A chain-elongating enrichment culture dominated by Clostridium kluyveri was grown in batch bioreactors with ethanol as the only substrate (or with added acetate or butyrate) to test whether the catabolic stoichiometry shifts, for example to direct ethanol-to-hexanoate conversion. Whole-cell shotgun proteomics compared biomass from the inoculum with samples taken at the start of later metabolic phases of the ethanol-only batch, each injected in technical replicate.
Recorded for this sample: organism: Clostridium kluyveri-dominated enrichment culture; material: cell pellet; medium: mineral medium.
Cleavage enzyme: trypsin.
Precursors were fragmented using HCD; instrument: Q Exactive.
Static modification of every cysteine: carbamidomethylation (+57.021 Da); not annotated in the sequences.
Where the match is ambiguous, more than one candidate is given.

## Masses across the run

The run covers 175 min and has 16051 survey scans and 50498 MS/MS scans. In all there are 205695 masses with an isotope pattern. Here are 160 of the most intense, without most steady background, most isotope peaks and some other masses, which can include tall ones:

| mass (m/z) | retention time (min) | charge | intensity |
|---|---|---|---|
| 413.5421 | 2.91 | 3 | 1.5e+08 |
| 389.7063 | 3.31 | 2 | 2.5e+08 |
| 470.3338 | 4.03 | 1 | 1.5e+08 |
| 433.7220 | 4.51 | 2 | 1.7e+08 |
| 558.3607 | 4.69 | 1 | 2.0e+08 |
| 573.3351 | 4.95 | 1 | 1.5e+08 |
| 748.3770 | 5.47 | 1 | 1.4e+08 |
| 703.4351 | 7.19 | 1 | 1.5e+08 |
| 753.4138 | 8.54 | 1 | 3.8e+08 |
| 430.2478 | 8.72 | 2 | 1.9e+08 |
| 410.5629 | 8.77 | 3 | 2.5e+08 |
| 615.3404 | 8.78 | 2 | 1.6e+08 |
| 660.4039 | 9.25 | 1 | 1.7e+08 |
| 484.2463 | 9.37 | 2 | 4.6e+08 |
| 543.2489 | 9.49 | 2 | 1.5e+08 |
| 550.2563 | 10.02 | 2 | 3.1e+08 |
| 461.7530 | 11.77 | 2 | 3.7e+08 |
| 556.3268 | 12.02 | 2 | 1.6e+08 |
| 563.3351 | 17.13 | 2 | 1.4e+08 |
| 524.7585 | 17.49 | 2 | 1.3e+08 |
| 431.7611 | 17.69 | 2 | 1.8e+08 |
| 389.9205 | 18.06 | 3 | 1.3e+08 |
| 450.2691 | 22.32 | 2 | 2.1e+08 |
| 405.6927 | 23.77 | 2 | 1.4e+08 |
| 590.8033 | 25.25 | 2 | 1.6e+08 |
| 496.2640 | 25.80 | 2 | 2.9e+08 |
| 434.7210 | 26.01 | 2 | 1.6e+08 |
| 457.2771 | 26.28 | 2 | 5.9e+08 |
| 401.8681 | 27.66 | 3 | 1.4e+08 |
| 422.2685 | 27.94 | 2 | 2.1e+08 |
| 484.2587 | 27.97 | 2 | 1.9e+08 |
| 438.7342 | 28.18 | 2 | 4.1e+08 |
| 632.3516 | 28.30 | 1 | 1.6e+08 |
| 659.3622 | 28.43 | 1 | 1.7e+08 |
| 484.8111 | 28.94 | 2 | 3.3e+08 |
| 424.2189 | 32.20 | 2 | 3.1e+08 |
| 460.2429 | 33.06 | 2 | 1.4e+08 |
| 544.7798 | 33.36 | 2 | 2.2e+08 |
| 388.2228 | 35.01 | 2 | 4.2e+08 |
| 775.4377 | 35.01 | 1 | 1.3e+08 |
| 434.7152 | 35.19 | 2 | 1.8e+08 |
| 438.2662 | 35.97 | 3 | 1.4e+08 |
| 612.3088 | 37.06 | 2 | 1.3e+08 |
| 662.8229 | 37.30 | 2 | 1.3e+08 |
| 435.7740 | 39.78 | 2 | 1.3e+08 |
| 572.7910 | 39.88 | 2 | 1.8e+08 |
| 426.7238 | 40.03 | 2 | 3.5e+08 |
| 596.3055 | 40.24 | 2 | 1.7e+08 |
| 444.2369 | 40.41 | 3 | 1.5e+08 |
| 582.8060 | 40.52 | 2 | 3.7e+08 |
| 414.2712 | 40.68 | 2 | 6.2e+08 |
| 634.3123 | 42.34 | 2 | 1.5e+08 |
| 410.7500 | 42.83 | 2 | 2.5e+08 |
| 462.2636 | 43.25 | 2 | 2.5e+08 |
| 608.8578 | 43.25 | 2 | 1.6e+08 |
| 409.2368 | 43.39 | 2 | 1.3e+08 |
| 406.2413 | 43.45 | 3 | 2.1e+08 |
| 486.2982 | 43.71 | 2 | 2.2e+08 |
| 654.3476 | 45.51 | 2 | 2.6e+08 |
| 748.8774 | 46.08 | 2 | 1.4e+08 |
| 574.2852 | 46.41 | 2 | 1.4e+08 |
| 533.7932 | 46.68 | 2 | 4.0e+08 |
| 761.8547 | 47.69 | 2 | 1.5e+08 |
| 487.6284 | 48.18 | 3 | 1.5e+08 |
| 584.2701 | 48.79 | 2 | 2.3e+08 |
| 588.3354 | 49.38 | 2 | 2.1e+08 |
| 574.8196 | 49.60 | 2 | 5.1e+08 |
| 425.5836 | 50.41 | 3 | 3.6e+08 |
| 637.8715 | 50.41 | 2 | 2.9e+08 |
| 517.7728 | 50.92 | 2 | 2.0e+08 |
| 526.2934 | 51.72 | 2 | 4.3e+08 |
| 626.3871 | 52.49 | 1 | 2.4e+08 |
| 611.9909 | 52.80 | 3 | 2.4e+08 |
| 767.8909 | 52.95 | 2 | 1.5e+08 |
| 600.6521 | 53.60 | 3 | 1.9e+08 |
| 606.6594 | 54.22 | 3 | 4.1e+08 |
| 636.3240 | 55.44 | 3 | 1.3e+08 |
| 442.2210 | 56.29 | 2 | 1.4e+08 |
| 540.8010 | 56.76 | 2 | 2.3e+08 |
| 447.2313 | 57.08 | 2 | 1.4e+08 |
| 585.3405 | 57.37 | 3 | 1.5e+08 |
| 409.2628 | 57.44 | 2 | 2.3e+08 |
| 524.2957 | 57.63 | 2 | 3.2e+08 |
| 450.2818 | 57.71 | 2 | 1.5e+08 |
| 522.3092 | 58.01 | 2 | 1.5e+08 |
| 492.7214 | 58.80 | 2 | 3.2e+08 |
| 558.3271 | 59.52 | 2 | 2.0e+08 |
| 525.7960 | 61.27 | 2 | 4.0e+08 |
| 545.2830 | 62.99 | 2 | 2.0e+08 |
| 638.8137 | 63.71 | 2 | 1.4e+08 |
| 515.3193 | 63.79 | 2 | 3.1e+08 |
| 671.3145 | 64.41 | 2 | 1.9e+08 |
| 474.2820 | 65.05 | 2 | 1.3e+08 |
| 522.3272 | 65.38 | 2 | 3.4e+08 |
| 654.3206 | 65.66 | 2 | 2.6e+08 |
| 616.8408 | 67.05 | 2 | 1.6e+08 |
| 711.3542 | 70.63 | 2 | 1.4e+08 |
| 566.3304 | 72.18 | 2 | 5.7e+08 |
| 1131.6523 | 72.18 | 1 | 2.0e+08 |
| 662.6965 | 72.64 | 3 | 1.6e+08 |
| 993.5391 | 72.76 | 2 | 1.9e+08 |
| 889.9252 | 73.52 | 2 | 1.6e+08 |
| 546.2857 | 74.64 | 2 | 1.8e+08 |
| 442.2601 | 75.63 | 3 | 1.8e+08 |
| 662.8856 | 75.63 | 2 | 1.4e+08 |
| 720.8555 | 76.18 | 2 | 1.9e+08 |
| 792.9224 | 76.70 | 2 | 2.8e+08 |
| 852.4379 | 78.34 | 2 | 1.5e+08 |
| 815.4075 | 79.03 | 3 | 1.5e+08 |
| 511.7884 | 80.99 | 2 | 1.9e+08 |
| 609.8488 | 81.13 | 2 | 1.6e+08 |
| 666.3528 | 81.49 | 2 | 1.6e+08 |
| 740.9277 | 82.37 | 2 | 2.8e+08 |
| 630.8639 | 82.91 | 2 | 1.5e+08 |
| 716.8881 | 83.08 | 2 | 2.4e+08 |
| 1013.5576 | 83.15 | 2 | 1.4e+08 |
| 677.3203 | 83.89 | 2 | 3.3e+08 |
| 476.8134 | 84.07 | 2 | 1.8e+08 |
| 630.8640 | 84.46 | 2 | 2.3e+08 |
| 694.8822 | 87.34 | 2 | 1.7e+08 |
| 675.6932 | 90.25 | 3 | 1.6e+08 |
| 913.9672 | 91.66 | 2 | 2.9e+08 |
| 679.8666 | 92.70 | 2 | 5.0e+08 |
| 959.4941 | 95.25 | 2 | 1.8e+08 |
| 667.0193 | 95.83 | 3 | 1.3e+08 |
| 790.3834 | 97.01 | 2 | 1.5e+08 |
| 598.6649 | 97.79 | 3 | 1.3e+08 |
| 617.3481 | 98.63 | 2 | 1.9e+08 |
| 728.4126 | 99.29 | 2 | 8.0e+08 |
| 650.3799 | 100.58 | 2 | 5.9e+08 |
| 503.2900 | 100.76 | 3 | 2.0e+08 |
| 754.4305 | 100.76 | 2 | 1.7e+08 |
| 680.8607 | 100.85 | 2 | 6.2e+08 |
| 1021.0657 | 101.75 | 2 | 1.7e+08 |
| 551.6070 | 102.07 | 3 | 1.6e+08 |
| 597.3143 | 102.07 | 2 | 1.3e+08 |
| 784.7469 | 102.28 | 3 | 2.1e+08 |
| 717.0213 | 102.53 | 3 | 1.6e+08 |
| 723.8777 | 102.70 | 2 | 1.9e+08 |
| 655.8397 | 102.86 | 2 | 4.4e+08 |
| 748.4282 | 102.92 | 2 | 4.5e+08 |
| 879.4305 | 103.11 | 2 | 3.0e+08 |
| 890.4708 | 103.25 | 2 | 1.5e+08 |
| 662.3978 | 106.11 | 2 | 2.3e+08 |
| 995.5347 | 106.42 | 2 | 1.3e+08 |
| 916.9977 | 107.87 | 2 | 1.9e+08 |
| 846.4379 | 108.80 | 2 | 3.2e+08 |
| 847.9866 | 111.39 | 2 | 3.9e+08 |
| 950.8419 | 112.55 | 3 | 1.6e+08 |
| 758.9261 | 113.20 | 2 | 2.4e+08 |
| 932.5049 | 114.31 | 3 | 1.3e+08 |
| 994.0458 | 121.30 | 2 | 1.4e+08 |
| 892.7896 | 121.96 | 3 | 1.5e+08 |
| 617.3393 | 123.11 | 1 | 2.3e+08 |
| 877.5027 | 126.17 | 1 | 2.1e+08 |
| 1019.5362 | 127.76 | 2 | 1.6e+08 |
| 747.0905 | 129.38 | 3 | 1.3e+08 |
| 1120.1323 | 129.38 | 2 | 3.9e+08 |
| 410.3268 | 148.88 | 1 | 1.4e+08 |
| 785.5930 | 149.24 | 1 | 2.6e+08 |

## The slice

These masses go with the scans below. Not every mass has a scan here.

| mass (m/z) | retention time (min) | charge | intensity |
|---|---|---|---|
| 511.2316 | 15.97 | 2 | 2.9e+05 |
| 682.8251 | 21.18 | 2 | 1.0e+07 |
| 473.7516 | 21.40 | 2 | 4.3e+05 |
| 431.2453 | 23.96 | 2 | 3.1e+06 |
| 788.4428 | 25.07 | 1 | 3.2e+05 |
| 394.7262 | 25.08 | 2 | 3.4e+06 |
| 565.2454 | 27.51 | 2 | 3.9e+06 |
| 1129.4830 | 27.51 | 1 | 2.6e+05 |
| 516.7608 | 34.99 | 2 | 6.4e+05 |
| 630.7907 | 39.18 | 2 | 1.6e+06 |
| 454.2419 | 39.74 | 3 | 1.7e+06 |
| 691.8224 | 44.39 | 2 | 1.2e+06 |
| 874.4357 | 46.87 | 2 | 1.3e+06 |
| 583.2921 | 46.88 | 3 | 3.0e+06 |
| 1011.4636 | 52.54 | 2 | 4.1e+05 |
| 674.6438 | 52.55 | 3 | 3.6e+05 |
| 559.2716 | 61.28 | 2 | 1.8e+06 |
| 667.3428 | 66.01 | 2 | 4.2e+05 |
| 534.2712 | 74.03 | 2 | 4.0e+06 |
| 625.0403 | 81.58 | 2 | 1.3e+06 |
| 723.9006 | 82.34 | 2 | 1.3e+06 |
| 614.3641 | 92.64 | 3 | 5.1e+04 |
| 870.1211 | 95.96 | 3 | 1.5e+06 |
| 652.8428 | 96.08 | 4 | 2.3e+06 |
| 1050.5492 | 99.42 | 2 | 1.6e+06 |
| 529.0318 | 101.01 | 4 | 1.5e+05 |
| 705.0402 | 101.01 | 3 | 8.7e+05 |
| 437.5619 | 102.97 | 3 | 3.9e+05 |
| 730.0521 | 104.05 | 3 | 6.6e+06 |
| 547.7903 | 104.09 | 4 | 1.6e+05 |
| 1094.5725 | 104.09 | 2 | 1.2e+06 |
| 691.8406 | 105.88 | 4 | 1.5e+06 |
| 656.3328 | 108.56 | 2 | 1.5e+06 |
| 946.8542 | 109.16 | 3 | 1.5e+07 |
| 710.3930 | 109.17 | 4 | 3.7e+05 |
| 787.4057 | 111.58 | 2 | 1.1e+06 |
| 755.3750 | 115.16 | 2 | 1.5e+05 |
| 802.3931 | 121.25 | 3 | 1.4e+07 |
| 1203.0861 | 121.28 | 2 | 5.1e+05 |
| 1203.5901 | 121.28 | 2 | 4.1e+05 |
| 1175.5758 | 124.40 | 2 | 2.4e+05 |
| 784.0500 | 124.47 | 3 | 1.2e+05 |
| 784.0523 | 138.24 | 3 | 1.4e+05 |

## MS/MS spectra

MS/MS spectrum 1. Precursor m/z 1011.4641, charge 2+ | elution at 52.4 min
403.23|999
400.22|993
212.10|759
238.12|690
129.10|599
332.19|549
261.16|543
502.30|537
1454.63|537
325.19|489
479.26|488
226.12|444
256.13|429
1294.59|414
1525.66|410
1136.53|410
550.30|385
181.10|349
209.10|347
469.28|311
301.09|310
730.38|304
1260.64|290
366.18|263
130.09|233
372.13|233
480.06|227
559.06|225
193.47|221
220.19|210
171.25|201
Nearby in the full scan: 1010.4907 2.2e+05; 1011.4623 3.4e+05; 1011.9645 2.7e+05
Sequence: GAGPTLACGTGSCACVVAANK (prob. 0.90)
Marked peaks: [(261.16, "y2"), (332.19, "y3"), (403.23, "y4"), (502.30, "y5"), (1294.59, "y13"), (1454.63, "y14"), (1525.66, "y15"), (129.10, "y1-H2O"), (130.09, "y1-NH3"), (366.18, "b5-H2O"), (479.26, "b6-H2O"), (550.30, "b7-H2O"), (226.12, "int AGP"), (238.12, "int GPT-H2O"), (256.13, "int GPT")]

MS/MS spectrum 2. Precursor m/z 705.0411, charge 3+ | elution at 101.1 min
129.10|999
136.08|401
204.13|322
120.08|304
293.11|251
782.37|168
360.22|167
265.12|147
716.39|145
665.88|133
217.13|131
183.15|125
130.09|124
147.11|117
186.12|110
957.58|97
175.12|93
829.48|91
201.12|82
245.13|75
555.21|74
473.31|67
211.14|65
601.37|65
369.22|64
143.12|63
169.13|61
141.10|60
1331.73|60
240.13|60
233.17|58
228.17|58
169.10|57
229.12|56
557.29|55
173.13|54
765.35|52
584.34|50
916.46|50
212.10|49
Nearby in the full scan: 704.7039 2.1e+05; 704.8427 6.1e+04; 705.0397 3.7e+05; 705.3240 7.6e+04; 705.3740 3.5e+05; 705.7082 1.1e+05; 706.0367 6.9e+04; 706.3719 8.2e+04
Sequence: KVYEFDPFEKLDQIGVGK isolated at M+1 (prob. 0.99)
Marked peaks: [(147.11, "y1"), (204.13, "y2"), (360.22, "y4"), (473.31, "y5"), (601.37, "y6"), (716.39, "y7"), (829.48, "y8"), (957.58, "y9"), (665.88, "y12^2"), (228.17, "b2"), (782.37, "b6"), (129.10, "y1-H2O"), (130.09, "y1-NH3"), (186.12, "y2-H2O"), (584.34, "y6-NH3"), (211.14, "b2-NH3"), (765.35, "b6-NH3"), (201.12, "int LD-CO"), (217.13, "int PF-CO"), (229.12, "int LD"), (245.13, "int PF"), (265.12, "int YE-CO"), (293.11, "int YE"), (555.21, "int YEFD"), (120.08, "imm(F)"), (136.08, "imm(Y)")]

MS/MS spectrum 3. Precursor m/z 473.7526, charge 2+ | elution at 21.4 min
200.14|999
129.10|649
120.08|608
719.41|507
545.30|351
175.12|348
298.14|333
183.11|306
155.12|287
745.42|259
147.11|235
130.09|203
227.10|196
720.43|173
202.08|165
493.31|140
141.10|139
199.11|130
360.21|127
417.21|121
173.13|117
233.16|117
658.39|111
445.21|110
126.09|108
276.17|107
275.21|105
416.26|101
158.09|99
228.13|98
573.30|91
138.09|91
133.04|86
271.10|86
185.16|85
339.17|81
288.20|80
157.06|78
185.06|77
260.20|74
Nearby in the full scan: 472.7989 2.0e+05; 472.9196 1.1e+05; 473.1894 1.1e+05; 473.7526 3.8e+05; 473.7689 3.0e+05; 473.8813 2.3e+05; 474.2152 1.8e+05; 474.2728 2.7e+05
Sequence: SNSIEQIR (prob. 0.98)
Marked peaks: [(175.12, "y1"), (288.20, "y2"), (416.26, "y3"), (545.30, "y4"), (658.39, "y5"), (745.42, "y6"), (202.08, "b2"), (158.09, "y1-NH3"), (185.06, "b2-NH3"), (271.10, "b3-H2O")]

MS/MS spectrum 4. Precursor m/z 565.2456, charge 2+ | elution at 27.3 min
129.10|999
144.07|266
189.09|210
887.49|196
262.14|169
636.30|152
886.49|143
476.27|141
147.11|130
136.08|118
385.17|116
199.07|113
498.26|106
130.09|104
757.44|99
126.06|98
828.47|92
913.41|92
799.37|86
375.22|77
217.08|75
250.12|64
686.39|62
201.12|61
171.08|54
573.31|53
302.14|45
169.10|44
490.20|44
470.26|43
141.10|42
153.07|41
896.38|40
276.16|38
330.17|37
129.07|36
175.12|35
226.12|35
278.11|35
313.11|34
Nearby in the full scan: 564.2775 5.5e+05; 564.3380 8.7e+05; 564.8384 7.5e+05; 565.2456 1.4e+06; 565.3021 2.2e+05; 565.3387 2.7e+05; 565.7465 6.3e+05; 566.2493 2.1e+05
Sequence: DTNYCTLDK (prob. 0.99)
Marked peaks: [(147.11, "y1"), (262.14, "y2"), (375.22, "y3"), (476.27, "y4"), (636.30, "y5"), (799.37, "y6"), (913.41, "y7"), (217.08, "b2"), (129.10, "y1-H2O"), (130.09, "y1-NH3"), (896.38, "y7-NH3"), (199.07, "b2-H2O"), (313.11, "b3-H2O"), (189.09, "a2"), (330.17, "int TLD"), (490.20, "int CTLD"), (136.08, "imm(Y)")]

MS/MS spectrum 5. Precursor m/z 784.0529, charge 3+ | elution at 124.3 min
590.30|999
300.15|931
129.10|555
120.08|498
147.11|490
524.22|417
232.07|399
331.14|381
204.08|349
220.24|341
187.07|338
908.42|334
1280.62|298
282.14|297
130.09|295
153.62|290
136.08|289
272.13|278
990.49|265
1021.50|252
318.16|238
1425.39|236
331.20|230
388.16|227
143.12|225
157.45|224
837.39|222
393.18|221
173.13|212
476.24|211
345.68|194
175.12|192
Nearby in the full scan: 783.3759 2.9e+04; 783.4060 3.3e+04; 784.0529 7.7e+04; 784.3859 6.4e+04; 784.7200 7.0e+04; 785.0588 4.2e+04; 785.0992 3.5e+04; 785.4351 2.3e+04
Sequence: CAVGIQDNLVTTGIAEALMMDK (prob. 0.99)
Marked peaks: [(147.11, "y1"), (393.18, "y3"), (524.22, "y4"), (908.42, "y8"), (1021.50, "y9"), (1280.62, "y12"), (232.07, "b2"), (331.14, "b3"), (388.16, "b4"), (129.10, "y1-H2O"), (130.09, "y1-NH3"), (204.08, "a2")]

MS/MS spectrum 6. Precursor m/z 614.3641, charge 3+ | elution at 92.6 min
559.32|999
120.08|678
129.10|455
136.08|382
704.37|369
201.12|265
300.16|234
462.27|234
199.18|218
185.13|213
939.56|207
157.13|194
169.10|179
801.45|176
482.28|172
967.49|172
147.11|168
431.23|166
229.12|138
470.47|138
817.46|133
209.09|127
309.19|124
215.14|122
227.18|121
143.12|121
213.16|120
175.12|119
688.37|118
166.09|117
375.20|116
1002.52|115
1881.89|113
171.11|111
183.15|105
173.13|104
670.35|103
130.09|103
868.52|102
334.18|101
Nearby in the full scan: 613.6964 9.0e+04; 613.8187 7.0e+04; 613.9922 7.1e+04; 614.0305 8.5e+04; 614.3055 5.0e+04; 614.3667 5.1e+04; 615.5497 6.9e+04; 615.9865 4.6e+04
Sequence: LKGQILSGAAVLEPPAFK isolated at M+2 (prob. 0.90)
Marked peaks: [(147.11, "y1"), (462.27, "y4"), (559.32, "y5"), (688.37, "y6"), (801.45, "y7"), (868.52, "b9"), (939.56, "b10"), (129.10, "y1-H2O"), (130.09, "y1-NH3"), (670.35, "y6-H2O"), (120.08, "imm(F)")]

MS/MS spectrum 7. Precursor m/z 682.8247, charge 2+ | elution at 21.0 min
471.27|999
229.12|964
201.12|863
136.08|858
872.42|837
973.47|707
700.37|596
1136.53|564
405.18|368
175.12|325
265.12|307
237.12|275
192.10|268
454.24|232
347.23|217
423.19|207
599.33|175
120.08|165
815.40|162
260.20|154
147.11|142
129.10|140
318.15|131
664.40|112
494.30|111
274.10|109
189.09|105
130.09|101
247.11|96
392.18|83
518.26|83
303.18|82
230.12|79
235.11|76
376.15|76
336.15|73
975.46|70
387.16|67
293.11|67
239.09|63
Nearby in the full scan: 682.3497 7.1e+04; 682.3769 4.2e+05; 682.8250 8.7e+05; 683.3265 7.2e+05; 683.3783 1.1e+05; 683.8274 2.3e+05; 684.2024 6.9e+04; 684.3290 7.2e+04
Sequence: VEYTGDTQPAQR (prob. 0.99)
Marked peaks: [(175.12, "y1"), (303.18, "y2"), (471.27, "y4"), (599.33, "y5"), (700.37, "y6"), (815.40, "y7"), (872.42, "y8"), (973.47, "y9"), (1136.53, "y10"), (229.12, "b2"), (392.18, "b3"), (454.24, "y4-NH3"), (201.12, "a2"), (237.12, "int YT-CO"), (247.11, "int YT-H2O"), (265.12, "int YT"), (274.10, "int TGD"), (293.11, "int EY"), (136.08, "imm(Y)")]

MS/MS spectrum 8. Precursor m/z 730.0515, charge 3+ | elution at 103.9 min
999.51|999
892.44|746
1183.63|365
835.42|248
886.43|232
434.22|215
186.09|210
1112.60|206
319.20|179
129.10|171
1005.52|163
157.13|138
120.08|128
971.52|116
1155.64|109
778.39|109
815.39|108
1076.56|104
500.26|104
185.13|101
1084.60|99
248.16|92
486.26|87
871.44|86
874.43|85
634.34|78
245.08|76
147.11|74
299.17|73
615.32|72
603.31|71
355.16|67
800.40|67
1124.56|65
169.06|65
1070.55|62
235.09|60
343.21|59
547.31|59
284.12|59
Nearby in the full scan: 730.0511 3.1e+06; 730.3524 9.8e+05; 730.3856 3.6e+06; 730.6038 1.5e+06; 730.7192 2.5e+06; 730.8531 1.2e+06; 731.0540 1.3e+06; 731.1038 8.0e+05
Sequence: MMALRPDALIALGGGSSIDATK (prob. 0.99)
Marked peaks: [(147.11, "y1"), (248.16, "y2"), (319.20, "y3"), (434.22, "y4"), (547.31, "y5"), (634.34, "y6"), (778.39, "y8"), (835.42, "y9"), (892.44, "y10"), (1005.52, "y11"), (1076.56, "y12"), (603.31, "b5"), (815.39, "b7"), (886.43, "b8"), (999.51, "b9"), (500.26, "b9^2"), (1112.60, "b10"), (1183.63, "b11"), (129.10, "y1-H2O"), (874.43, "y10-H2O"), (245.08, "b2-H2O"), (235.09, "a2"), (971.52, "a9"), (1084.60, "a10"), (1155.64, "a11"), (157.13, "int AL-CO"), (185.13, "int AL"), (284.12, "int PDA"), (299.17, "int ALGG")]

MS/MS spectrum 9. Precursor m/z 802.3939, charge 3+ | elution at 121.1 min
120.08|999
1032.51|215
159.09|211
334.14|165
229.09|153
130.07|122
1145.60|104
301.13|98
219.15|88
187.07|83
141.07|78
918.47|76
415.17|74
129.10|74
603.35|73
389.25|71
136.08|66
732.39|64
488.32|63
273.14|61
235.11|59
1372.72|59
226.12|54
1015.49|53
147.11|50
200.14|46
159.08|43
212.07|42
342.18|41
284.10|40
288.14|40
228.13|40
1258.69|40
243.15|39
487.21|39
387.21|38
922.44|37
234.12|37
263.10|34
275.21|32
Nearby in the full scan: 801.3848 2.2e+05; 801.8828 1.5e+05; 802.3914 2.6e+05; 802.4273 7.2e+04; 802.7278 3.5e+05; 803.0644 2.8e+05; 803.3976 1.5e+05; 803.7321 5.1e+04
Sequence: ADFVNNWWNLINWEDVNKK (prob. 0.99)
Marked peaks: [(147.11, "y1"), (275.21, "y2"), (389.25, "y3"), (488.32, "y4"), (603.35, "y5"), (732.39, "y6"), (918.47, "y7"), (1032.51, "y8"), (1145.60, "y9"), (1258.69, "y10"), (1372.72, "y11"), (187.07, "b2"), (334.14, "b3"), (129.10, "y1-H2O"), (1015.49, "y8-NH3"), (159.08, "a2"), (200.14, "int NL-CO"), (228.13, "int NL"), (229.09, "int NN"), (235.11, "int DF-CO"), (243.15, "int NK"), (263.10, "int DF"), (273.14, "int NW-CO"), (301.13, "int NW"), (415.17, "int NNW"), (487.21, "int NWW"), (120.08, "imm(F)"), (159.09, "imm(W)")]

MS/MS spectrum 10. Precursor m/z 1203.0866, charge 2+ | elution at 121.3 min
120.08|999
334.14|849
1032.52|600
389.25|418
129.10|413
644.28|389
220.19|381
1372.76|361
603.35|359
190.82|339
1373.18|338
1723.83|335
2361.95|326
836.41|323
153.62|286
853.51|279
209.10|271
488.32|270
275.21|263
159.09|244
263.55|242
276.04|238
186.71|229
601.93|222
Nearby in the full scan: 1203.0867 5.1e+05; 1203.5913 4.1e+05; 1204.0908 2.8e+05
Same neutral mass as scan 9, at another charge and at about the same time. Shared peaks include scan 9's b3, y2, y3, y4, y5 and y8.
Sequence: ADFVNNWWNLINWEDVNKK (prob. 0.90)
Marked peaks: [(275.21, "y2"), (389.25, "y3"), (488.32, "y4"), (603.35, "y5"), (1032.52, "y8"), (334.14, "b3"), (129.10, "y1-H2O"), (644.28, "b6-NH3"), (120.08, "imm(F)"), (159.09, "imm(W)")]

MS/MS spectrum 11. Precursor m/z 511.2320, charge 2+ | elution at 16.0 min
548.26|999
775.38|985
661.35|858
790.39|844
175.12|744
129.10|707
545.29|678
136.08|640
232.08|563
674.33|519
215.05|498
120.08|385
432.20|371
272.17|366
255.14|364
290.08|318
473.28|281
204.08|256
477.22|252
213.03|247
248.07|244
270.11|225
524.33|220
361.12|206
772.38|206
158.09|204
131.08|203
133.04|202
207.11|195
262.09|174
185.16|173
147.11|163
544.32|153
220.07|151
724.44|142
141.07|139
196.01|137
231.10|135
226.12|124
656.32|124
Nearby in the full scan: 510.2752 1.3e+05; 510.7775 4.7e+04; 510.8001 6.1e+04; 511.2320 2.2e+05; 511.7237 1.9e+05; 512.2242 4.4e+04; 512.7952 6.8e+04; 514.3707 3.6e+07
Sequence: ACEIACAAR (prob. 0.99)
Marked peaks: [(175.12, "y1"), (477.22, "y4"), (548.26, "y5"), (661.35, "y6"), (790.39, "y7"), (232.08, "b2"), (361.12, "b3"), (158.09, "y1-NH3"), (772.38, "y7-H2O"), (204.08, "a2"), (133.04, "imm(C(cam))")]

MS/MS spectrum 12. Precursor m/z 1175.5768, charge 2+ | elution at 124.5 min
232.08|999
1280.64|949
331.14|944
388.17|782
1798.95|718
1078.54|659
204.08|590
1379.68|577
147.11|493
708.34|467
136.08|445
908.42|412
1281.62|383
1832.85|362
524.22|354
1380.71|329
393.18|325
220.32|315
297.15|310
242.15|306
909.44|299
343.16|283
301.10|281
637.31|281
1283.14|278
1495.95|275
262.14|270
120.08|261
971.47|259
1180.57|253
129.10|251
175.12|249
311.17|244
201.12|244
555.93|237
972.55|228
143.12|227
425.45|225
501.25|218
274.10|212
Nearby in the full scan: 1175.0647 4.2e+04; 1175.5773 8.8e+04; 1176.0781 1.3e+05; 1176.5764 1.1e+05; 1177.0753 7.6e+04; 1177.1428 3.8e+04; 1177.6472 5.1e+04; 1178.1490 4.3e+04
Same neutral mass as scan 5, at another charge and at about the same time. The peaks in common include that scan's b2, b3, b4, y1, y3, y4 and y8.
Sequence: CAVGIQDNLVTTGIAEALMMDK (prob. 0.99)
Marked peaks: [(147.11, "y1"), (262.14, "y2"), (393.18, "y3"), (524.22, "y4"), (637.31, "y5"), (708.34, "y6"), (908.42, "y8"), (1078.54, "y10"), (232.08, "b2"), (331.14, "b3"), (388.17, "b4"), (501.25, "b5"), (971.47, "b9"), (129.10, "y1-H2O"), (204.08, "a2"), (201.12, "int VT"), (242.15, "int IQ"), (343.16, "int DNL")]

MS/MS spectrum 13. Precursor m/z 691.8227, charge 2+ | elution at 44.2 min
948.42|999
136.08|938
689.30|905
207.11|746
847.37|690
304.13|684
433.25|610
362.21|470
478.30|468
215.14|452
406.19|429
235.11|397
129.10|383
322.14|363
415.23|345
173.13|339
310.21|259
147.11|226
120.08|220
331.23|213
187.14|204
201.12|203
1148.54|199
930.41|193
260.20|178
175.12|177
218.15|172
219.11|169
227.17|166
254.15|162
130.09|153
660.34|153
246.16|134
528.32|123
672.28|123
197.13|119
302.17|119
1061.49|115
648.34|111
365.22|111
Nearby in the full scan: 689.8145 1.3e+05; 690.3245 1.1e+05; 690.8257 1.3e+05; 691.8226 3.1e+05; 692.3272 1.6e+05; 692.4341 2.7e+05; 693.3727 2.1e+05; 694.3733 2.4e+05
Sequence: AYSITGTPADCAR (prob. 0.99)
Marked peaks: [(175.12, "y1"), (246.16, "y2"), (406.19, "y3"), (689.30, "y6"), (847.37, "y8"), (948.42, "y9"), (1061.49, "y10"), (1148.54, "y11"), (235.11, "b2"), (322.14, "b3"), (672.28, "y6-NH3"), (930.41, "y9-H2O"), (304.13, "b3-H2O"), (207.11, "a2"), (173.13, "int SI-CO"), (187.14, "int IT-CO"), (197.13, "int IT-H2O"), (201.12, "int SI"), (215.14, "int IT"), (302.17, "int SIT"), (136.08, "imm(Y)")]

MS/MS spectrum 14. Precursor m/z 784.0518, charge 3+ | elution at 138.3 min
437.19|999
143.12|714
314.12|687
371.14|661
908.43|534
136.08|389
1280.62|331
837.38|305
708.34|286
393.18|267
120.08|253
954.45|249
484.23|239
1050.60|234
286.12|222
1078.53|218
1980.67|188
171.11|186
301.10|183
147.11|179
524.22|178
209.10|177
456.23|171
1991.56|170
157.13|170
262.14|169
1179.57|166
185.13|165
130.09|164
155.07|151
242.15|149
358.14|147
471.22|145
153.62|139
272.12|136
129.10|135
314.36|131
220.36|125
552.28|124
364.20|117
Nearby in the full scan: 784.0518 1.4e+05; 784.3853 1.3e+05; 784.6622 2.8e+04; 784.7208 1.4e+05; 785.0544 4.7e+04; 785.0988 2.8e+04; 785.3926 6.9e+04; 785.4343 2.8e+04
The same precursor as scan 5, but 14 min later. The peaks in common include scan 5's y1, y3, y4, y8 and y12.
Sequence: CAVGIQDNLVTTGIAEALMMDK (prob. 0.90)
Marked peaks: [(147.11, "y1"), (262.14, "y2"), (393.18, "y3"), (524.22, "y4"), (708.34, "y6"), (837.38, "y7"), (908.43, "y8"), (1078.53, "y10"), (1179.57, "y11"), (1280.62, "y12"), (129.10, "y1-H2O"), (130.09, "y1-NH3"), (954.45, "b9-NH3"), (242.15, "int GIA"), (272.12, "int AEA"), (358.14, "int QDN"), (471.22, "int IQDN")]

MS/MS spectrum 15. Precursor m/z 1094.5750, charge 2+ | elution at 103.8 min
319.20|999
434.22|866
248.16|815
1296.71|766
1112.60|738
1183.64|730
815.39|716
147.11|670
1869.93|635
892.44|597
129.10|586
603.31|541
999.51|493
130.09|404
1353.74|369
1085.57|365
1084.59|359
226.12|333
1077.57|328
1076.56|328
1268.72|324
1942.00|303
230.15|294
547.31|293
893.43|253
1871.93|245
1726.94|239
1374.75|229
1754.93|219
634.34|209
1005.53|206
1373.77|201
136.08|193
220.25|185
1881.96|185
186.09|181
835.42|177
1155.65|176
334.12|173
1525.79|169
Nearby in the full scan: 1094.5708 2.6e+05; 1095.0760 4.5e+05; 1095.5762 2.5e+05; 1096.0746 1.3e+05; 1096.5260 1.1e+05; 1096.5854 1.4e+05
Same neutral mass as scan 8, in a different charge state and at about the same time. Shared peaks include scan 8's y3, y4, y5, y6, y9, y10, y11 and y12.
Sequence: MMALRPDALIALGGGSSIDATK (prob. 0.99)
Marked peaks: [(147.11, "y1"), (248.16, "y2"), (319.20, "y3"), (434.22, "y4"), (547.31, "y5"), (634.34, "y6"), (835.42, "y9"), (892.44, "y10"), (1005.53, "y11"), (1076.56, "y12"), (1373.77, "y15"), (334.12, "b3"), (603.31, "b5"), (815.39, "b7"), (999.51, "b9"), (1112.60, "b10"), (1183.64, "b11"), (1296.71, "b12"), (1353.74, "b13"), (1754.93, "b18"), (1869.93, "b19"), (129.10, "y1-H2O"), (130.09, "y1-NH3"), (230.15, "y2-H2O"), (1268.72, "a12"), (1726.94, "a18"), (1085.57, "prec-H2O^2"), (1077.57, "y12 iso1")]

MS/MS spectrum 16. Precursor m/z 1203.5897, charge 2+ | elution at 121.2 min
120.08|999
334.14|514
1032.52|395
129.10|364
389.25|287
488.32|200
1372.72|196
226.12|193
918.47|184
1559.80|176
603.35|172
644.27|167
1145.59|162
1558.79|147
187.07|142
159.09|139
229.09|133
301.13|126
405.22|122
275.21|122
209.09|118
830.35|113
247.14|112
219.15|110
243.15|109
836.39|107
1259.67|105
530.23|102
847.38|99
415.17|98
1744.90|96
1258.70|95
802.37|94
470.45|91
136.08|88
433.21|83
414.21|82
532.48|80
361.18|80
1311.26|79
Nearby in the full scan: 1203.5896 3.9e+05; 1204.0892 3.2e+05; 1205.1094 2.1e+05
Sequence: ADFVNNWWNLINWEDVNKK isolated at M+1 (prob. 0.99)
Marked peaks: [(275.21, "y2"), (389.25, "y3"), (488.32, "y4"), (603.35, "y5"), (918.47, "y7"), (1032.52, "y8"), (1145.59, "y9"), (1258.70, "y10"), (1372.72, "y11"), (1558.79, "y12"), (1744.90, "y13"), (187.07, "b2"), (334.14, "b3"), (433.21, "b4"), (847.38, "b7"), (129.10, "y1-H2O"), (530.23, "b5-NH3"), (644.27, "b6-NH3"), (830.35, "b7-NH3"), (405.22, "a4"), (219.15, "int FV-CO"), (229.09, "int NN"), (243.15, "int NK"), (247.14, "int FV"), (301.13, "int NW"), (414.21, "int WNL"), (415.17, "int NNW"), (120.08, "imm(F)"), (159.09, "imm(W)"), (1559.80, "y12 iso1")]

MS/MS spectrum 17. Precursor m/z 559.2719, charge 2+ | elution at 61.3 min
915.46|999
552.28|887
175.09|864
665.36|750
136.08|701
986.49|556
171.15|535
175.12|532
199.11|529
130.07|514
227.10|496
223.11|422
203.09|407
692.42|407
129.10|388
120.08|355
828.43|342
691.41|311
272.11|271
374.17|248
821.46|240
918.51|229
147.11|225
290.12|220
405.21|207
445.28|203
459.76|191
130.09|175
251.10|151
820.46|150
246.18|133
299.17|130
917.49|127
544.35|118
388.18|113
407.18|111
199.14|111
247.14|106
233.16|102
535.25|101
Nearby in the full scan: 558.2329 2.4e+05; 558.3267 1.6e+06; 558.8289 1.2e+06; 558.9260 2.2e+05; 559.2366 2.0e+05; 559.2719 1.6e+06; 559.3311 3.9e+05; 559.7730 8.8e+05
Sequence: MASYIFTER (prob. 0.99)
Marked peaks: [(175.12, "y1"), (405.21, "y3"), (552.28, "y4"), (665.36, "y5"), (828.43, "y6"), (915.46, "y7"), (986.49, "y8"), (203.09, "b2"), (290.12, "b3"), (388.18, "y3-NH3"), (535.25, "y4-NH3"), (272.11, "b3-H2O"), (175.09, "a2"), (223.11, "int SY-CO"), (251.10, "int SY"), (120.08, "imm(F)"), (136.08, "imm(Y)")]

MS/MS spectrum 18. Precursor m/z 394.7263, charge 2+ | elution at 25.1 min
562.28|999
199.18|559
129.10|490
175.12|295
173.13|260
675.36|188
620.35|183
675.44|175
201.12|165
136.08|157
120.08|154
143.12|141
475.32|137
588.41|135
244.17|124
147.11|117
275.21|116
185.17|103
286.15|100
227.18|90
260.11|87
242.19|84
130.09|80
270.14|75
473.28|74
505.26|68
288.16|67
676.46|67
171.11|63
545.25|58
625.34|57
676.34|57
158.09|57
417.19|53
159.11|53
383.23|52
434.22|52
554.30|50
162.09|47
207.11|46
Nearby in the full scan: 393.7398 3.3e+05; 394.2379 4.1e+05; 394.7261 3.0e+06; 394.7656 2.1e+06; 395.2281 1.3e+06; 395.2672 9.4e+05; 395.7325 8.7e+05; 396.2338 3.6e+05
Sequence: LIGAQMR (prob. 0.90)
Marked peaks: [(175.12, "y1"), (434.22, "y3"), (505.26, "y4"), (562.28, "y5"), (675.36, "y6"), (227.18, "b2"), (158.09, "y1-NH3"), (417.19, "y3-NH3"), (545.25, "y5-NH3"), (199.18, "a2"), (143.12, "int IG-CO"), (171.11, "int IG"), (260.11, "int QM")]

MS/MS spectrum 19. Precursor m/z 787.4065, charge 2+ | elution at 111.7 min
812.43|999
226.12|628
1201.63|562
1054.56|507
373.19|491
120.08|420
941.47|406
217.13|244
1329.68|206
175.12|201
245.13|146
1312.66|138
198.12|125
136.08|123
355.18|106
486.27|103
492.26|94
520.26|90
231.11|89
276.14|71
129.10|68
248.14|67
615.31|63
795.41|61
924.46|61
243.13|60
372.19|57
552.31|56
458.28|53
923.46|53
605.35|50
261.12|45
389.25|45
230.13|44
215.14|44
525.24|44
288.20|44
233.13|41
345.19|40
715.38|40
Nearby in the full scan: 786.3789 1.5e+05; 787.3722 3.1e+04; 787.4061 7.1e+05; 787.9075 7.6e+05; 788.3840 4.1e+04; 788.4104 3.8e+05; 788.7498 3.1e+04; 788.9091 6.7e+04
Sequence: FPQFLEPYYTLR (prob. 0.99)
Marked peaks: [(175.12, "y1"), (288.20, "y2"), (389.25, "y3"), (552.31, "y4"), (715.38, "y5"), (812.43, "y6"), (941.47, "y7"), (1054.56, "y8"), (1201.63, "y9"), (1329.68, "y10"), (245.13, "b2"), (373.19, "b3"), (520.26, "b4"), (795.41, "y6-NH3"), (923.46, "y7-H2O"), (1312.66, "y10-NH3"), (355.18, "b3-H2O"), (217.13, "a2"), (345.19, "a3"), (492.26, "a4"), (198.12, "int PQ-CO"), (215.14, "int TL"), (226.12, "int PQ"), (233.13, "int PY-CO"), (243.13, "int LE"), (248.14, "int QF-CO"), (261.12, "int PY"), (276.14, "int QF"), (486.27, "int PQFL"), (525.24, "int PYYT"), (615.31, "int PQFLE"), (120.08, "imm(F)"), (136.08, "imm(Y)"), (924.46, "y7-H2O iso1")]

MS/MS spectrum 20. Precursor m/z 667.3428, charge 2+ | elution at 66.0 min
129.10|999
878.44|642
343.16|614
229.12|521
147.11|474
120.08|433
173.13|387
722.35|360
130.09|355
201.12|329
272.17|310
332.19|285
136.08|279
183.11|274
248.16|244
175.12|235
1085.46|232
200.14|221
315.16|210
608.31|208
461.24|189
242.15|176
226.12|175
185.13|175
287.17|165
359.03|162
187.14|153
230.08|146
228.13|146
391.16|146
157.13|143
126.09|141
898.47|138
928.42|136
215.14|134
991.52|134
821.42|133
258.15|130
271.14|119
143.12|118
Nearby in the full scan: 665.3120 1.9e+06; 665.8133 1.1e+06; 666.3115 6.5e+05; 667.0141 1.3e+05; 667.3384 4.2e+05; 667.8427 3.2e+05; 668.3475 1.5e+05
Sequence: LDNLGVNFENAK (prob. 0.99)
Marked peaks: [(147.11, "y1"), (332.19, "y3"), (461.24, "y4"), (608.31, "y5"), (722.35, "y6"), (821.42, "y7"), (878.44, "y8"), (991.52, "y9"), (229.12, "b2"), (343.16, "b3"), (129.10, "y1-H2O"), (130.09, "y1-NH3"), (200.14, "y2-H2O"), (201.12, "a2"), (315.16, "a3"), (228.13, "int NL"), (230.08, "int DN"), (271.14, "int GVN"), (391.16, "int NFE"), (120.08, "imm(F)")]

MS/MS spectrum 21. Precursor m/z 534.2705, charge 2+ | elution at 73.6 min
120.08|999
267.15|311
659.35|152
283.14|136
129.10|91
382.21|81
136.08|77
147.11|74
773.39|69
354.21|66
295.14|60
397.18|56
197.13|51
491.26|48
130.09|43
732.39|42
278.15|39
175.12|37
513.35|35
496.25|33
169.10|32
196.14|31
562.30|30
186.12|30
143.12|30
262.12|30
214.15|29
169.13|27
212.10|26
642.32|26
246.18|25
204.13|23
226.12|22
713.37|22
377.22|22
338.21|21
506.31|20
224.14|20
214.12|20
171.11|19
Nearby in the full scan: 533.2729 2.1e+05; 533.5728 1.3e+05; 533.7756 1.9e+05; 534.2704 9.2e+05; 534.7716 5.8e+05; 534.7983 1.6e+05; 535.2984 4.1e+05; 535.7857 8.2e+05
Sequence: FFNPANVMK (prob. 0.99)
Marked peaks: [(147.11, "y1"), (278.15, "y2"), (377.22, "y3"), (491.26, "y4"), (562.30, "y5"), (659.35, "y6"), (773.39, "y7"), (295.14, "b2"), (129.10, "y1-H2O"), (130.09, "y1-NH3"), (642.32, "y6-NH3"), (267.15, "a2"), (169.10, "int PA"), (186.12, "int NV-CO"), (212.10, "int NP"), (214.12, "int NV"), (262.12, "int FN"), (283.14, "int NPA"), (382.21, "int PANV"), (397.18, "int NPAN"), (120.08, "imm(F)")]

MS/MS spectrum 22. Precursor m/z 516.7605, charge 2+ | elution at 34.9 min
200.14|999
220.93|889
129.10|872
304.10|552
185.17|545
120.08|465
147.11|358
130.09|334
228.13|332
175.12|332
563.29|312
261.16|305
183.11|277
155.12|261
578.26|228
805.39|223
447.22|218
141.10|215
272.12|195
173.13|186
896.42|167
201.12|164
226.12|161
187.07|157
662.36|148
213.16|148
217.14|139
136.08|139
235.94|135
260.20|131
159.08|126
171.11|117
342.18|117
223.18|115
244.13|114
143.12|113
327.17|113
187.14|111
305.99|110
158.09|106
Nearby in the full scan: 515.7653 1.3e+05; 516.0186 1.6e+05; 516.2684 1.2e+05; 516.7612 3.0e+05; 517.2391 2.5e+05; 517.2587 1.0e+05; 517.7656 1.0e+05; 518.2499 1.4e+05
Sequence: NINIMGENK (prob. 0.99)
Marked peaks: [(147.11, "y1"), (261.16, "y2"), (447.22, "y4"), (578.26, "y5"), (805.39, "y7"), (228.13, "b2"), (342.18, "b3"), (129.10, "y1-H2O"), (130.09, "y1-NH3"), (244.13, "y2-NH3"), (200.14, "a2")]

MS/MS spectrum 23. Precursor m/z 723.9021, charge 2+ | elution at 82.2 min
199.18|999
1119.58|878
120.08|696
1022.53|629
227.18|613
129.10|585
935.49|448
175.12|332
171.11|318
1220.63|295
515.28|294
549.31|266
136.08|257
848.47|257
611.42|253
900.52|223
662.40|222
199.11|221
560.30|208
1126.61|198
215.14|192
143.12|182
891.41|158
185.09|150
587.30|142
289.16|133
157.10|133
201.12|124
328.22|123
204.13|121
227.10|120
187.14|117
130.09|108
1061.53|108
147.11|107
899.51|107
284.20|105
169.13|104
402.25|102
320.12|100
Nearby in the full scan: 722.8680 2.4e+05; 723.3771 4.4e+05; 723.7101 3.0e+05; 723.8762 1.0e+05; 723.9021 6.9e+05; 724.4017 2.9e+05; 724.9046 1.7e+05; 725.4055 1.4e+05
Sequence: LITPSSGEIFINR (prob. 0.99)
Marked peaks: [(175.12, "y1"), (289.16, "y2"), (402.25, "y3"), (549.31, "y4"), (662.40, "y5"), (848.47, "y7"), (935.49, "y8"), (1022.53, "y9"), (1119.58, "y10"), (560.30, "y10^2"), (1220.63, "y11"), (227.18, "b2"), (328.22, "b3"), (199.18, "a2"), (157.10, "int PS-CO"), (171.11, "int TP-CO"), (185.09, "int PS"), (187.14, "int IT-CO"), (199.11, "int TP"), (215.14, "int IT"), (120.08, "imm(F)")]

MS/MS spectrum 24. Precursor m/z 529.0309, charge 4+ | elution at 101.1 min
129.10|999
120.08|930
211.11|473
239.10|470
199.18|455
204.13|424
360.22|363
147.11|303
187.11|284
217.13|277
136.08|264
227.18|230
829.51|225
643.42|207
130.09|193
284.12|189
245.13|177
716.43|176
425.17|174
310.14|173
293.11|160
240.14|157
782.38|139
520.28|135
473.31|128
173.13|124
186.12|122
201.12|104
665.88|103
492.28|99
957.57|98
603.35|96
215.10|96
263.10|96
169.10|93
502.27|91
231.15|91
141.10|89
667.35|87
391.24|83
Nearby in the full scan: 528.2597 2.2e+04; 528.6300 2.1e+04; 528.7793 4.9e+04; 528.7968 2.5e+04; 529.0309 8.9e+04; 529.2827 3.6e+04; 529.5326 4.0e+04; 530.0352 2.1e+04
Sequence: KVYEFDPFEKLDQIGVGK isolated at M+1 (prob. 0.99)
Marked peaks: [(147.11, "y1"), (204.13, "y2"), (360.22, "y4"), (473.31, "y5"), (957.57, "y9"), (665.88, "y12^2"), (391.24, "b3"), (520.28, "b4"), (667.35, "b5"), (782.38, "b6"), (129.10, "y1-H2O"), (130.09, "y1-NH3"), (186.12, "y2-H2O"), (187.11, "y2-NH3"), (502.27, "b4-H2O"), (492.28, "a4"), (120.08, "imm(F)"), (136.08, "imm(Y)")]

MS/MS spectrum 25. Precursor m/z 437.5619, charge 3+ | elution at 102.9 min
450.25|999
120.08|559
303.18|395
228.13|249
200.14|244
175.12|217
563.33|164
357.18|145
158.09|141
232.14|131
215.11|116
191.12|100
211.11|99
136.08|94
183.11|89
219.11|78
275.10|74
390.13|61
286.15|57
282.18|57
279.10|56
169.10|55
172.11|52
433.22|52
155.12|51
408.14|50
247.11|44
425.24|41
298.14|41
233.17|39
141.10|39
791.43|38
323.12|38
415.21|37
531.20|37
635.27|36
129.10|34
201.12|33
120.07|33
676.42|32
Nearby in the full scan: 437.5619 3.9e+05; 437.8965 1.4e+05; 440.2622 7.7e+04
Sequence: NLEYDLIFAGR (prob. 0.99)
Marked peaks: [(175.12, "y1"), (232.14, "y2"), (303.18, "y3"), (450.25, "y4"), (563.33, "y5"), (676.42, "y6"), (791.43, "y7"), (228.13, "b2"), (357.18, "b3"), (635.27, "b5"), (158.09, "y1-NH3"), (215.11, "y2-NH3"), (286.15, "y3-NH3"), (433.22, "y4-NH3"), (211.11, "b2-NH3"), (200.14, "a2"), (191.12, "int FA-CO"), (219.11, "int FA"), (279.10, "int YD"), (390.13, "int EYD-H2O"), (408.14, "int EYD"), (120.08, "imm(F)"), (136.08, "imm(Y)")]

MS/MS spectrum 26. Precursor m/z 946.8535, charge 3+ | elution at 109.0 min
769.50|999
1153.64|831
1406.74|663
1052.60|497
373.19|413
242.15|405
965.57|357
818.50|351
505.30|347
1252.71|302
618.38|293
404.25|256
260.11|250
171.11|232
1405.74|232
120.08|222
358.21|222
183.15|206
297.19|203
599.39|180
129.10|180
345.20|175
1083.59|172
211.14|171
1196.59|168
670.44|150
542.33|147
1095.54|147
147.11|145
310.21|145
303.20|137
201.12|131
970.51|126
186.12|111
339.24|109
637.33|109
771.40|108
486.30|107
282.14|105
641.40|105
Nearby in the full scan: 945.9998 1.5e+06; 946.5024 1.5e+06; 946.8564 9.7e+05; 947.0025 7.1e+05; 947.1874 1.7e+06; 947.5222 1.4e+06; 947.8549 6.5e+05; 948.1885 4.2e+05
Sequence: KPLFIAVPTTSGTGSEVTSFSIITTGVK (prob. 0.99)
Marked peaks: [(147.11, "y1"), (303.20, "y3"), (404.25, "y4"), (505.30, "y5"), (618.38, "y6"), (818.50, "y8"), (965.57, "y9"), (1052.60, "y10"), (1153.64, "y11"), (1252.71, "y12"), (339.24, "b3"), (486.30, "b4"), (599.39, "b5"), (769.50, "b7"), (129.10, "y1-H2O"), (171.11, "int AV"), (183.15, "int PL-CO"), (201.12, "int VT"), (211.14, "int PL"), (358.21, "int PLF"), (542.33, "int PLFIA"), (641.40, "int PLFIAV"), (120.08, "imm(F)")]

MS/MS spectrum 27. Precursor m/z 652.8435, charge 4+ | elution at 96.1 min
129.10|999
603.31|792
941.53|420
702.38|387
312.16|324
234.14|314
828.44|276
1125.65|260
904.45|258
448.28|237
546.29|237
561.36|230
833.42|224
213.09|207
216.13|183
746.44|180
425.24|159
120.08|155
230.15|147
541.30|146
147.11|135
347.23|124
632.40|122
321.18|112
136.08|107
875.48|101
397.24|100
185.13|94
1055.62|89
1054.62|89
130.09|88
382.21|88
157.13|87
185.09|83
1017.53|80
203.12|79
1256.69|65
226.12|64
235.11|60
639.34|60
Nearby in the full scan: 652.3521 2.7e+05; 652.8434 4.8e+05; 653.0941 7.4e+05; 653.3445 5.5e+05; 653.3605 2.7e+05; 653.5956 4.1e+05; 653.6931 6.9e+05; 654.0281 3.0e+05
Sequence: TKPDVIVDFSKPSSTMENALTISK (prob. 0.90)
Marked peaks: [(147.11, "y1"), (234.14, "y2"), (347.23, "y3"), (448.28, "y4"), (561.36, "y5"), (632.40, "y6"), (746.44, "y7"), (875.48, "y8"), (230.15, "b2"), (541.30, "b5"), (129.10, "y1-H2O"), (130.09, "y1-NH3"), (216.13, "y2-H2O"), (312.16, "int PDV"), (425.24, "int PDVI"), (639.34, "int PDVIVD"), (120.08, "imm(F)")]

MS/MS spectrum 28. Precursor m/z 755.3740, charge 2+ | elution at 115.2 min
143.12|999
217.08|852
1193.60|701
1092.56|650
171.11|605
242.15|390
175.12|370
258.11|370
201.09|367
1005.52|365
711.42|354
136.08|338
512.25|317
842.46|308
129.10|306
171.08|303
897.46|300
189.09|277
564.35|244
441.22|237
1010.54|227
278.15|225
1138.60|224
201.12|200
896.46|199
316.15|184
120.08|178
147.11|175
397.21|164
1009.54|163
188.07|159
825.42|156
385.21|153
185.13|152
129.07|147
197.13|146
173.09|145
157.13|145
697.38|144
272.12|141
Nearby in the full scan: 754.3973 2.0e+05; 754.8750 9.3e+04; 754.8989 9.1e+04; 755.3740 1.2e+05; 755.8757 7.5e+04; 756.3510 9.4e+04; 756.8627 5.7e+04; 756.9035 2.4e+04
Sequence: TDVTSYMFYIIR isolated at M+1 (prob. 0.99)
Marked peaks: [(175.12, "y1"), (564.35, "y4"), (711.42, "y5"), (842.46, "y6"), (1005.52, "y7"), (1092.56, "y8"), (1193.60, "y9"), (217.08, "b2"), (316.15, "b3"), (189.09, "a2"), (201.12, "int VT"), (120.08, "imm(F)"), (136.08, "imm(Y)")]

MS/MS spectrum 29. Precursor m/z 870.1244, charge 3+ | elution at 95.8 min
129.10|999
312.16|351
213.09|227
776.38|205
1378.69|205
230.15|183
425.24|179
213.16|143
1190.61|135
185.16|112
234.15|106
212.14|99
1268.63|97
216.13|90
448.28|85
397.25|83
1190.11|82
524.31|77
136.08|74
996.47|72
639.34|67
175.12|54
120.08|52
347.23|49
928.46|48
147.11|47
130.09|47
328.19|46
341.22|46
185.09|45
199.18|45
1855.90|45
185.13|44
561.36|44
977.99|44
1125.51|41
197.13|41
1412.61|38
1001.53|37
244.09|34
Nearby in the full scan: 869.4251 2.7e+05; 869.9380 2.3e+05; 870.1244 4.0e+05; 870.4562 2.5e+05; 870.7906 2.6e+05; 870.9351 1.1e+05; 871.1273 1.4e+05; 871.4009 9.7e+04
The same neutral mass as scan 27, in a different charge state and at about the same time. The peaks in common include that scan's b2, y1, y2, y3, y4 and y5.
Sequence: TKPDVIVDFSKPSSTMENALTISK (prob. 0.90)
Marked peaks: [(147.11, "y1"), (234.15, "y2"), (347.23, "y3"), (448.28, "y4"), (561.36, "y5"), (1378.69, "y13"), (1855.90, "y17"), (928.46, "y17^2"), (977.99, "y18^2"), (1190.11, "y22^2"), (230.15, "b2"), (129.10, "y1-H2O"), (130.09, "y1-NH3"), (216.13, "y2-H2O"), (212.14, "b2-H2O"), (312.16, "int PDV"), (328.19, "int DVI"), (425.24, "int PDVI"), (524.31, "int PDVIV"), (639.34, "int PDVIVD"), (120.08, "imm(F)"), (1190.61, "y22^2 iso1")]

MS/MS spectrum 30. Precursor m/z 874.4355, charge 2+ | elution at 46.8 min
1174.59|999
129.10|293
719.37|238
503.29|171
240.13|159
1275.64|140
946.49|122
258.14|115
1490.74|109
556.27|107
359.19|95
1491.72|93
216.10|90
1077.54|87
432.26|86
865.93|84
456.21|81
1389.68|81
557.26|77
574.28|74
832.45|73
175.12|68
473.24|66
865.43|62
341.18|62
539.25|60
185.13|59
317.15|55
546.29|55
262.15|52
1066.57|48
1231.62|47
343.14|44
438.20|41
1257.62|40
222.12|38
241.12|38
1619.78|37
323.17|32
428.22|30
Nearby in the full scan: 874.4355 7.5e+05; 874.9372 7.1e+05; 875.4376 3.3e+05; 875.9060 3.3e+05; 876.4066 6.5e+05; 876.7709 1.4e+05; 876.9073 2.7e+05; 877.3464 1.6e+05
Sequence: KETNTPMNISEAGISR (prob. 0.99)
Marked peaks: [(175.12, "y1"), (262.15, "y2"), (432.26, "y4"), (503.29, "y5"), (719.37, "y7"), (832.45, "y8"), (946.49, "y9"), (1077.54, "y10"), (1174.59, "y11"), (1275.64, "y12"), (1389.68, "y13"), (1490.74, "y14"), (1619.78, "y15"), (258.14, "b2"), (359.19, "b3"), (473.24, "b4"), (574.28, "b5"), (1257.62, "y12-H2O"), (240.13, "b2-H2O"), (241.12, "b2-NH3"), (341.18, "b3-H2O"), (456.21, "b4-NH3"), (556.27, "b5-H2O"), (557.26, "b5-NH3"), (546.29, "a5"), (865.43, "prec-H2O^2"), (865.93, "prec-NH3^2"), (216.10, "int TN"), (317.15, "int TNT"), (343.14, "int PMN")]

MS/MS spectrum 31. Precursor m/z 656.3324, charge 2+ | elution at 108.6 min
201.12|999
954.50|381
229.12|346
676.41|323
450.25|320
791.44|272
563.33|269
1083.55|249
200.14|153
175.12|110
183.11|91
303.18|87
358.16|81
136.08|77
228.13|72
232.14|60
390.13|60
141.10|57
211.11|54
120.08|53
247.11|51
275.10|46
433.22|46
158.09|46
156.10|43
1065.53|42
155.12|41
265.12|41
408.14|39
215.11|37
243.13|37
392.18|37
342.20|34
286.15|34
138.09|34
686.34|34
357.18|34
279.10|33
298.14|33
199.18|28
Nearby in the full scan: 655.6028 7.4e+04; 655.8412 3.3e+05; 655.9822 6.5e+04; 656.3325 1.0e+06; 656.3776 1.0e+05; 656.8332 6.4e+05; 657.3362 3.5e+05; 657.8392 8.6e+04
Compared with scan 25, this peptide measures about 0.99 Da heavier. Recurring here: scan 25's y1, y2, y3, y4, y5, y6 and y7. Moved by the same mass: that scan's b2 to 229.12, b3 to 358.16.
Sequence: N(deam)LEYDLIFAGR (prob. 0.98)
Marked peaks: [(175.12, "y1"), (232.14, "y2"), (303.18, "y3"), (450.25, "y4"), (563.33, "y5"), (676.41, "y6"), (791.44, "y7"), (954.50, "y8"), (1083.55, "y9"), (229.12, "b2"), (358.16, "b3"), (158.09, "y1-NH3"), (215.11, "y2-NH3"), (286.15, "y3-NH3"), (433.22, "y4-NH3"), (1065.53, "y9-H2O"), (211.11, "b2-H2O"), (201.12, "a2"), (243.13, "int LE"), (279.10, "int YD"), (342.20, "int DLI"), (390.13, "int EYD-H2O"), (392.18, "int YDL"), (408.14, "int EYD"), (120.08, "imm(F)"), (136.08, "imm(Y)")]

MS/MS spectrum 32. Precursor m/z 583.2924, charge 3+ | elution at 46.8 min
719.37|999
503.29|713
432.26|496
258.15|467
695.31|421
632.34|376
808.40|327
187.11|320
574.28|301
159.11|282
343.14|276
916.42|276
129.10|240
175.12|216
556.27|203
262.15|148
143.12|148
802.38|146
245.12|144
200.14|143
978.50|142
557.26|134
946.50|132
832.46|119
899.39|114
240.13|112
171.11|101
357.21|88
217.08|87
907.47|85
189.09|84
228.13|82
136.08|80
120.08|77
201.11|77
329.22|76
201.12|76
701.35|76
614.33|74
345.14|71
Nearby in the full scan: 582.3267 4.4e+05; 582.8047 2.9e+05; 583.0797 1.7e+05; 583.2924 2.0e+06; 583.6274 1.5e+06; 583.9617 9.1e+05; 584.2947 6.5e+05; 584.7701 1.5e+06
The same neutral mass as scan 30, in a different charge state and at about the same time. Shared peaks include that scan's b5, y1, y2, y4, y5, y7, y8 and y9.
Sequence: KETNTPMNISEAGISR (prob. 0.99)
Marked peaks: [(175.12, "y1"), (262.15, "y2"), (432.26, "y4"), (503.29, "y5"), (632.34, "y6"), (719.37, "y7"), (832.46, "y8"), (946.50, "y9"), (258.15, "b2"), (574.28, "b5"), (802.38, "b7"), (916.42, "b8"), (245.12, "y2-NH3"), (614.33, "y6-H2O"), (701.35, "y7-H2O"), (240.13, "b2-H2O"), (556.27, "b5-H2O"), (899.39, "b8-NH3"), (143.12, "int GI-CO"), (171.11, "int GI"), (189.09, "int SE-CO"), (200.14, "int NI-CO"), (201.12, "int IS"), (217.08, "int SE"), (228.13, "int NI"), (343.14, "int PMN"), (345.14, "int ETN")]

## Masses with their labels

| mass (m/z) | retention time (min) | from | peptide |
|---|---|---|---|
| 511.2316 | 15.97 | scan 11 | ACEIACAAR |
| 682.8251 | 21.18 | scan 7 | VEYTGDTQPAQR |
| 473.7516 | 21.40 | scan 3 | SNSIEQIR |
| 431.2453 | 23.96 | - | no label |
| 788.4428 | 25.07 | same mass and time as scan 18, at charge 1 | LIGAQMR |
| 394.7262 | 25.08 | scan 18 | LIGAQMR |
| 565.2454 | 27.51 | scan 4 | DTNYCTLDK |
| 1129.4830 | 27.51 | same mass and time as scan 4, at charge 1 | DTNYCTLDK |
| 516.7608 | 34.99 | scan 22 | NINIMGENK |
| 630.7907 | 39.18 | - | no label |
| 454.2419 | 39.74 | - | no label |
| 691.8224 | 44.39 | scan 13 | AYSITGTPADCAR |
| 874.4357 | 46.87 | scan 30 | KETNTPMNISEAGISR |
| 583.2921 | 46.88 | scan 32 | KETNTPMNISEAGISR |
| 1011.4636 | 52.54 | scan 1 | GAGPTLACGTGSCACVVAANK |
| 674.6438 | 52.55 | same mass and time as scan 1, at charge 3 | GAGPTLACGTGSCACVVAANK |
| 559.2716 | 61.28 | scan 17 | MASYIFTER |
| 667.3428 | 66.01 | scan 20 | LDNLGVNFENAK |
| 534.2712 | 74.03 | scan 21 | FFNPANVMK |
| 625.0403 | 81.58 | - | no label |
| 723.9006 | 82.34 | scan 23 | LITPSSGEIFINR |
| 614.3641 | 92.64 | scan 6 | LKGQILSGAAVLEPPAFK isolated at M+2 |
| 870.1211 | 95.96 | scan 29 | TKPDVIVDFSKPSSTMENALTISK |
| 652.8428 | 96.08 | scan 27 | TKPDVIVDFSKPSSTMENALTISK |
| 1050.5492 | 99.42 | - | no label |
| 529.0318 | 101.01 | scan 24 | KVYEFDPFEKLDQIGVGK isolated at M+1 |
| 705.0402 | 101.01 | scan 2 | KVYEFDPFEKLDQIGVGK isolated at M+1 |
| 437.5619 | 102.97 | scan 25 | NLEYDLIFAGR |
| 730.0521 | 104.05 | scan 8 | MMALRPDALIALGGGSSIDATK |
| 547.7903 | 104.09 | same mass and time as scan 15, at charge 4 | MMALRPDALIALGGGSSIDATK |
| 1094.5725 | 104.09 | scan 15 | MMALRPDALIALGGGSSIDATK |
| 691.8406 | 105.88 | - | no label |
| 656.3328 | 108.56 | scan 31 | N(deam)LEYDLIFAGR |
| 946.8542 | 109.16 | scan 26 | KPLFIAVPTTSGTGSEVTSFSIITTGVK |
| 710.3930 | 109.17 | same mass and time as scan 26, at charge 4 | KPLFIAVPTTSGTGSEVTSFSIITTGVK |
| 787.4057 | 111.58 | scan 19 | FPQFLEPYYTLR |
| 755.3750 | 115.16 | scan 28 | TDVTSYMFYIIR isolated at M+1 |
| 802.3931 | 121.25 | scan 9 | ADFVNNWWNLINWEDVNKK |
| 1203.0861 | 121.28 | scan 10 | ADFVNNWWNLINWEDVNKK |
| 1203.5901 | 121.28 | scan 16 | ADFVNNWWNLINWEDVNKK isolated at M+1 |
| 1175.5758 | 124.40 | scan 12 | CAVGIQDNLVTTGIAEALMMDK |
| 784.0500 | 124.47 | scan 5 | CAVGIQDNLVTTGIAEALMMDK |
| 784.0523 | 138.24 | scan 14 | CAVGIQDNLVTTGIAEALMMDK |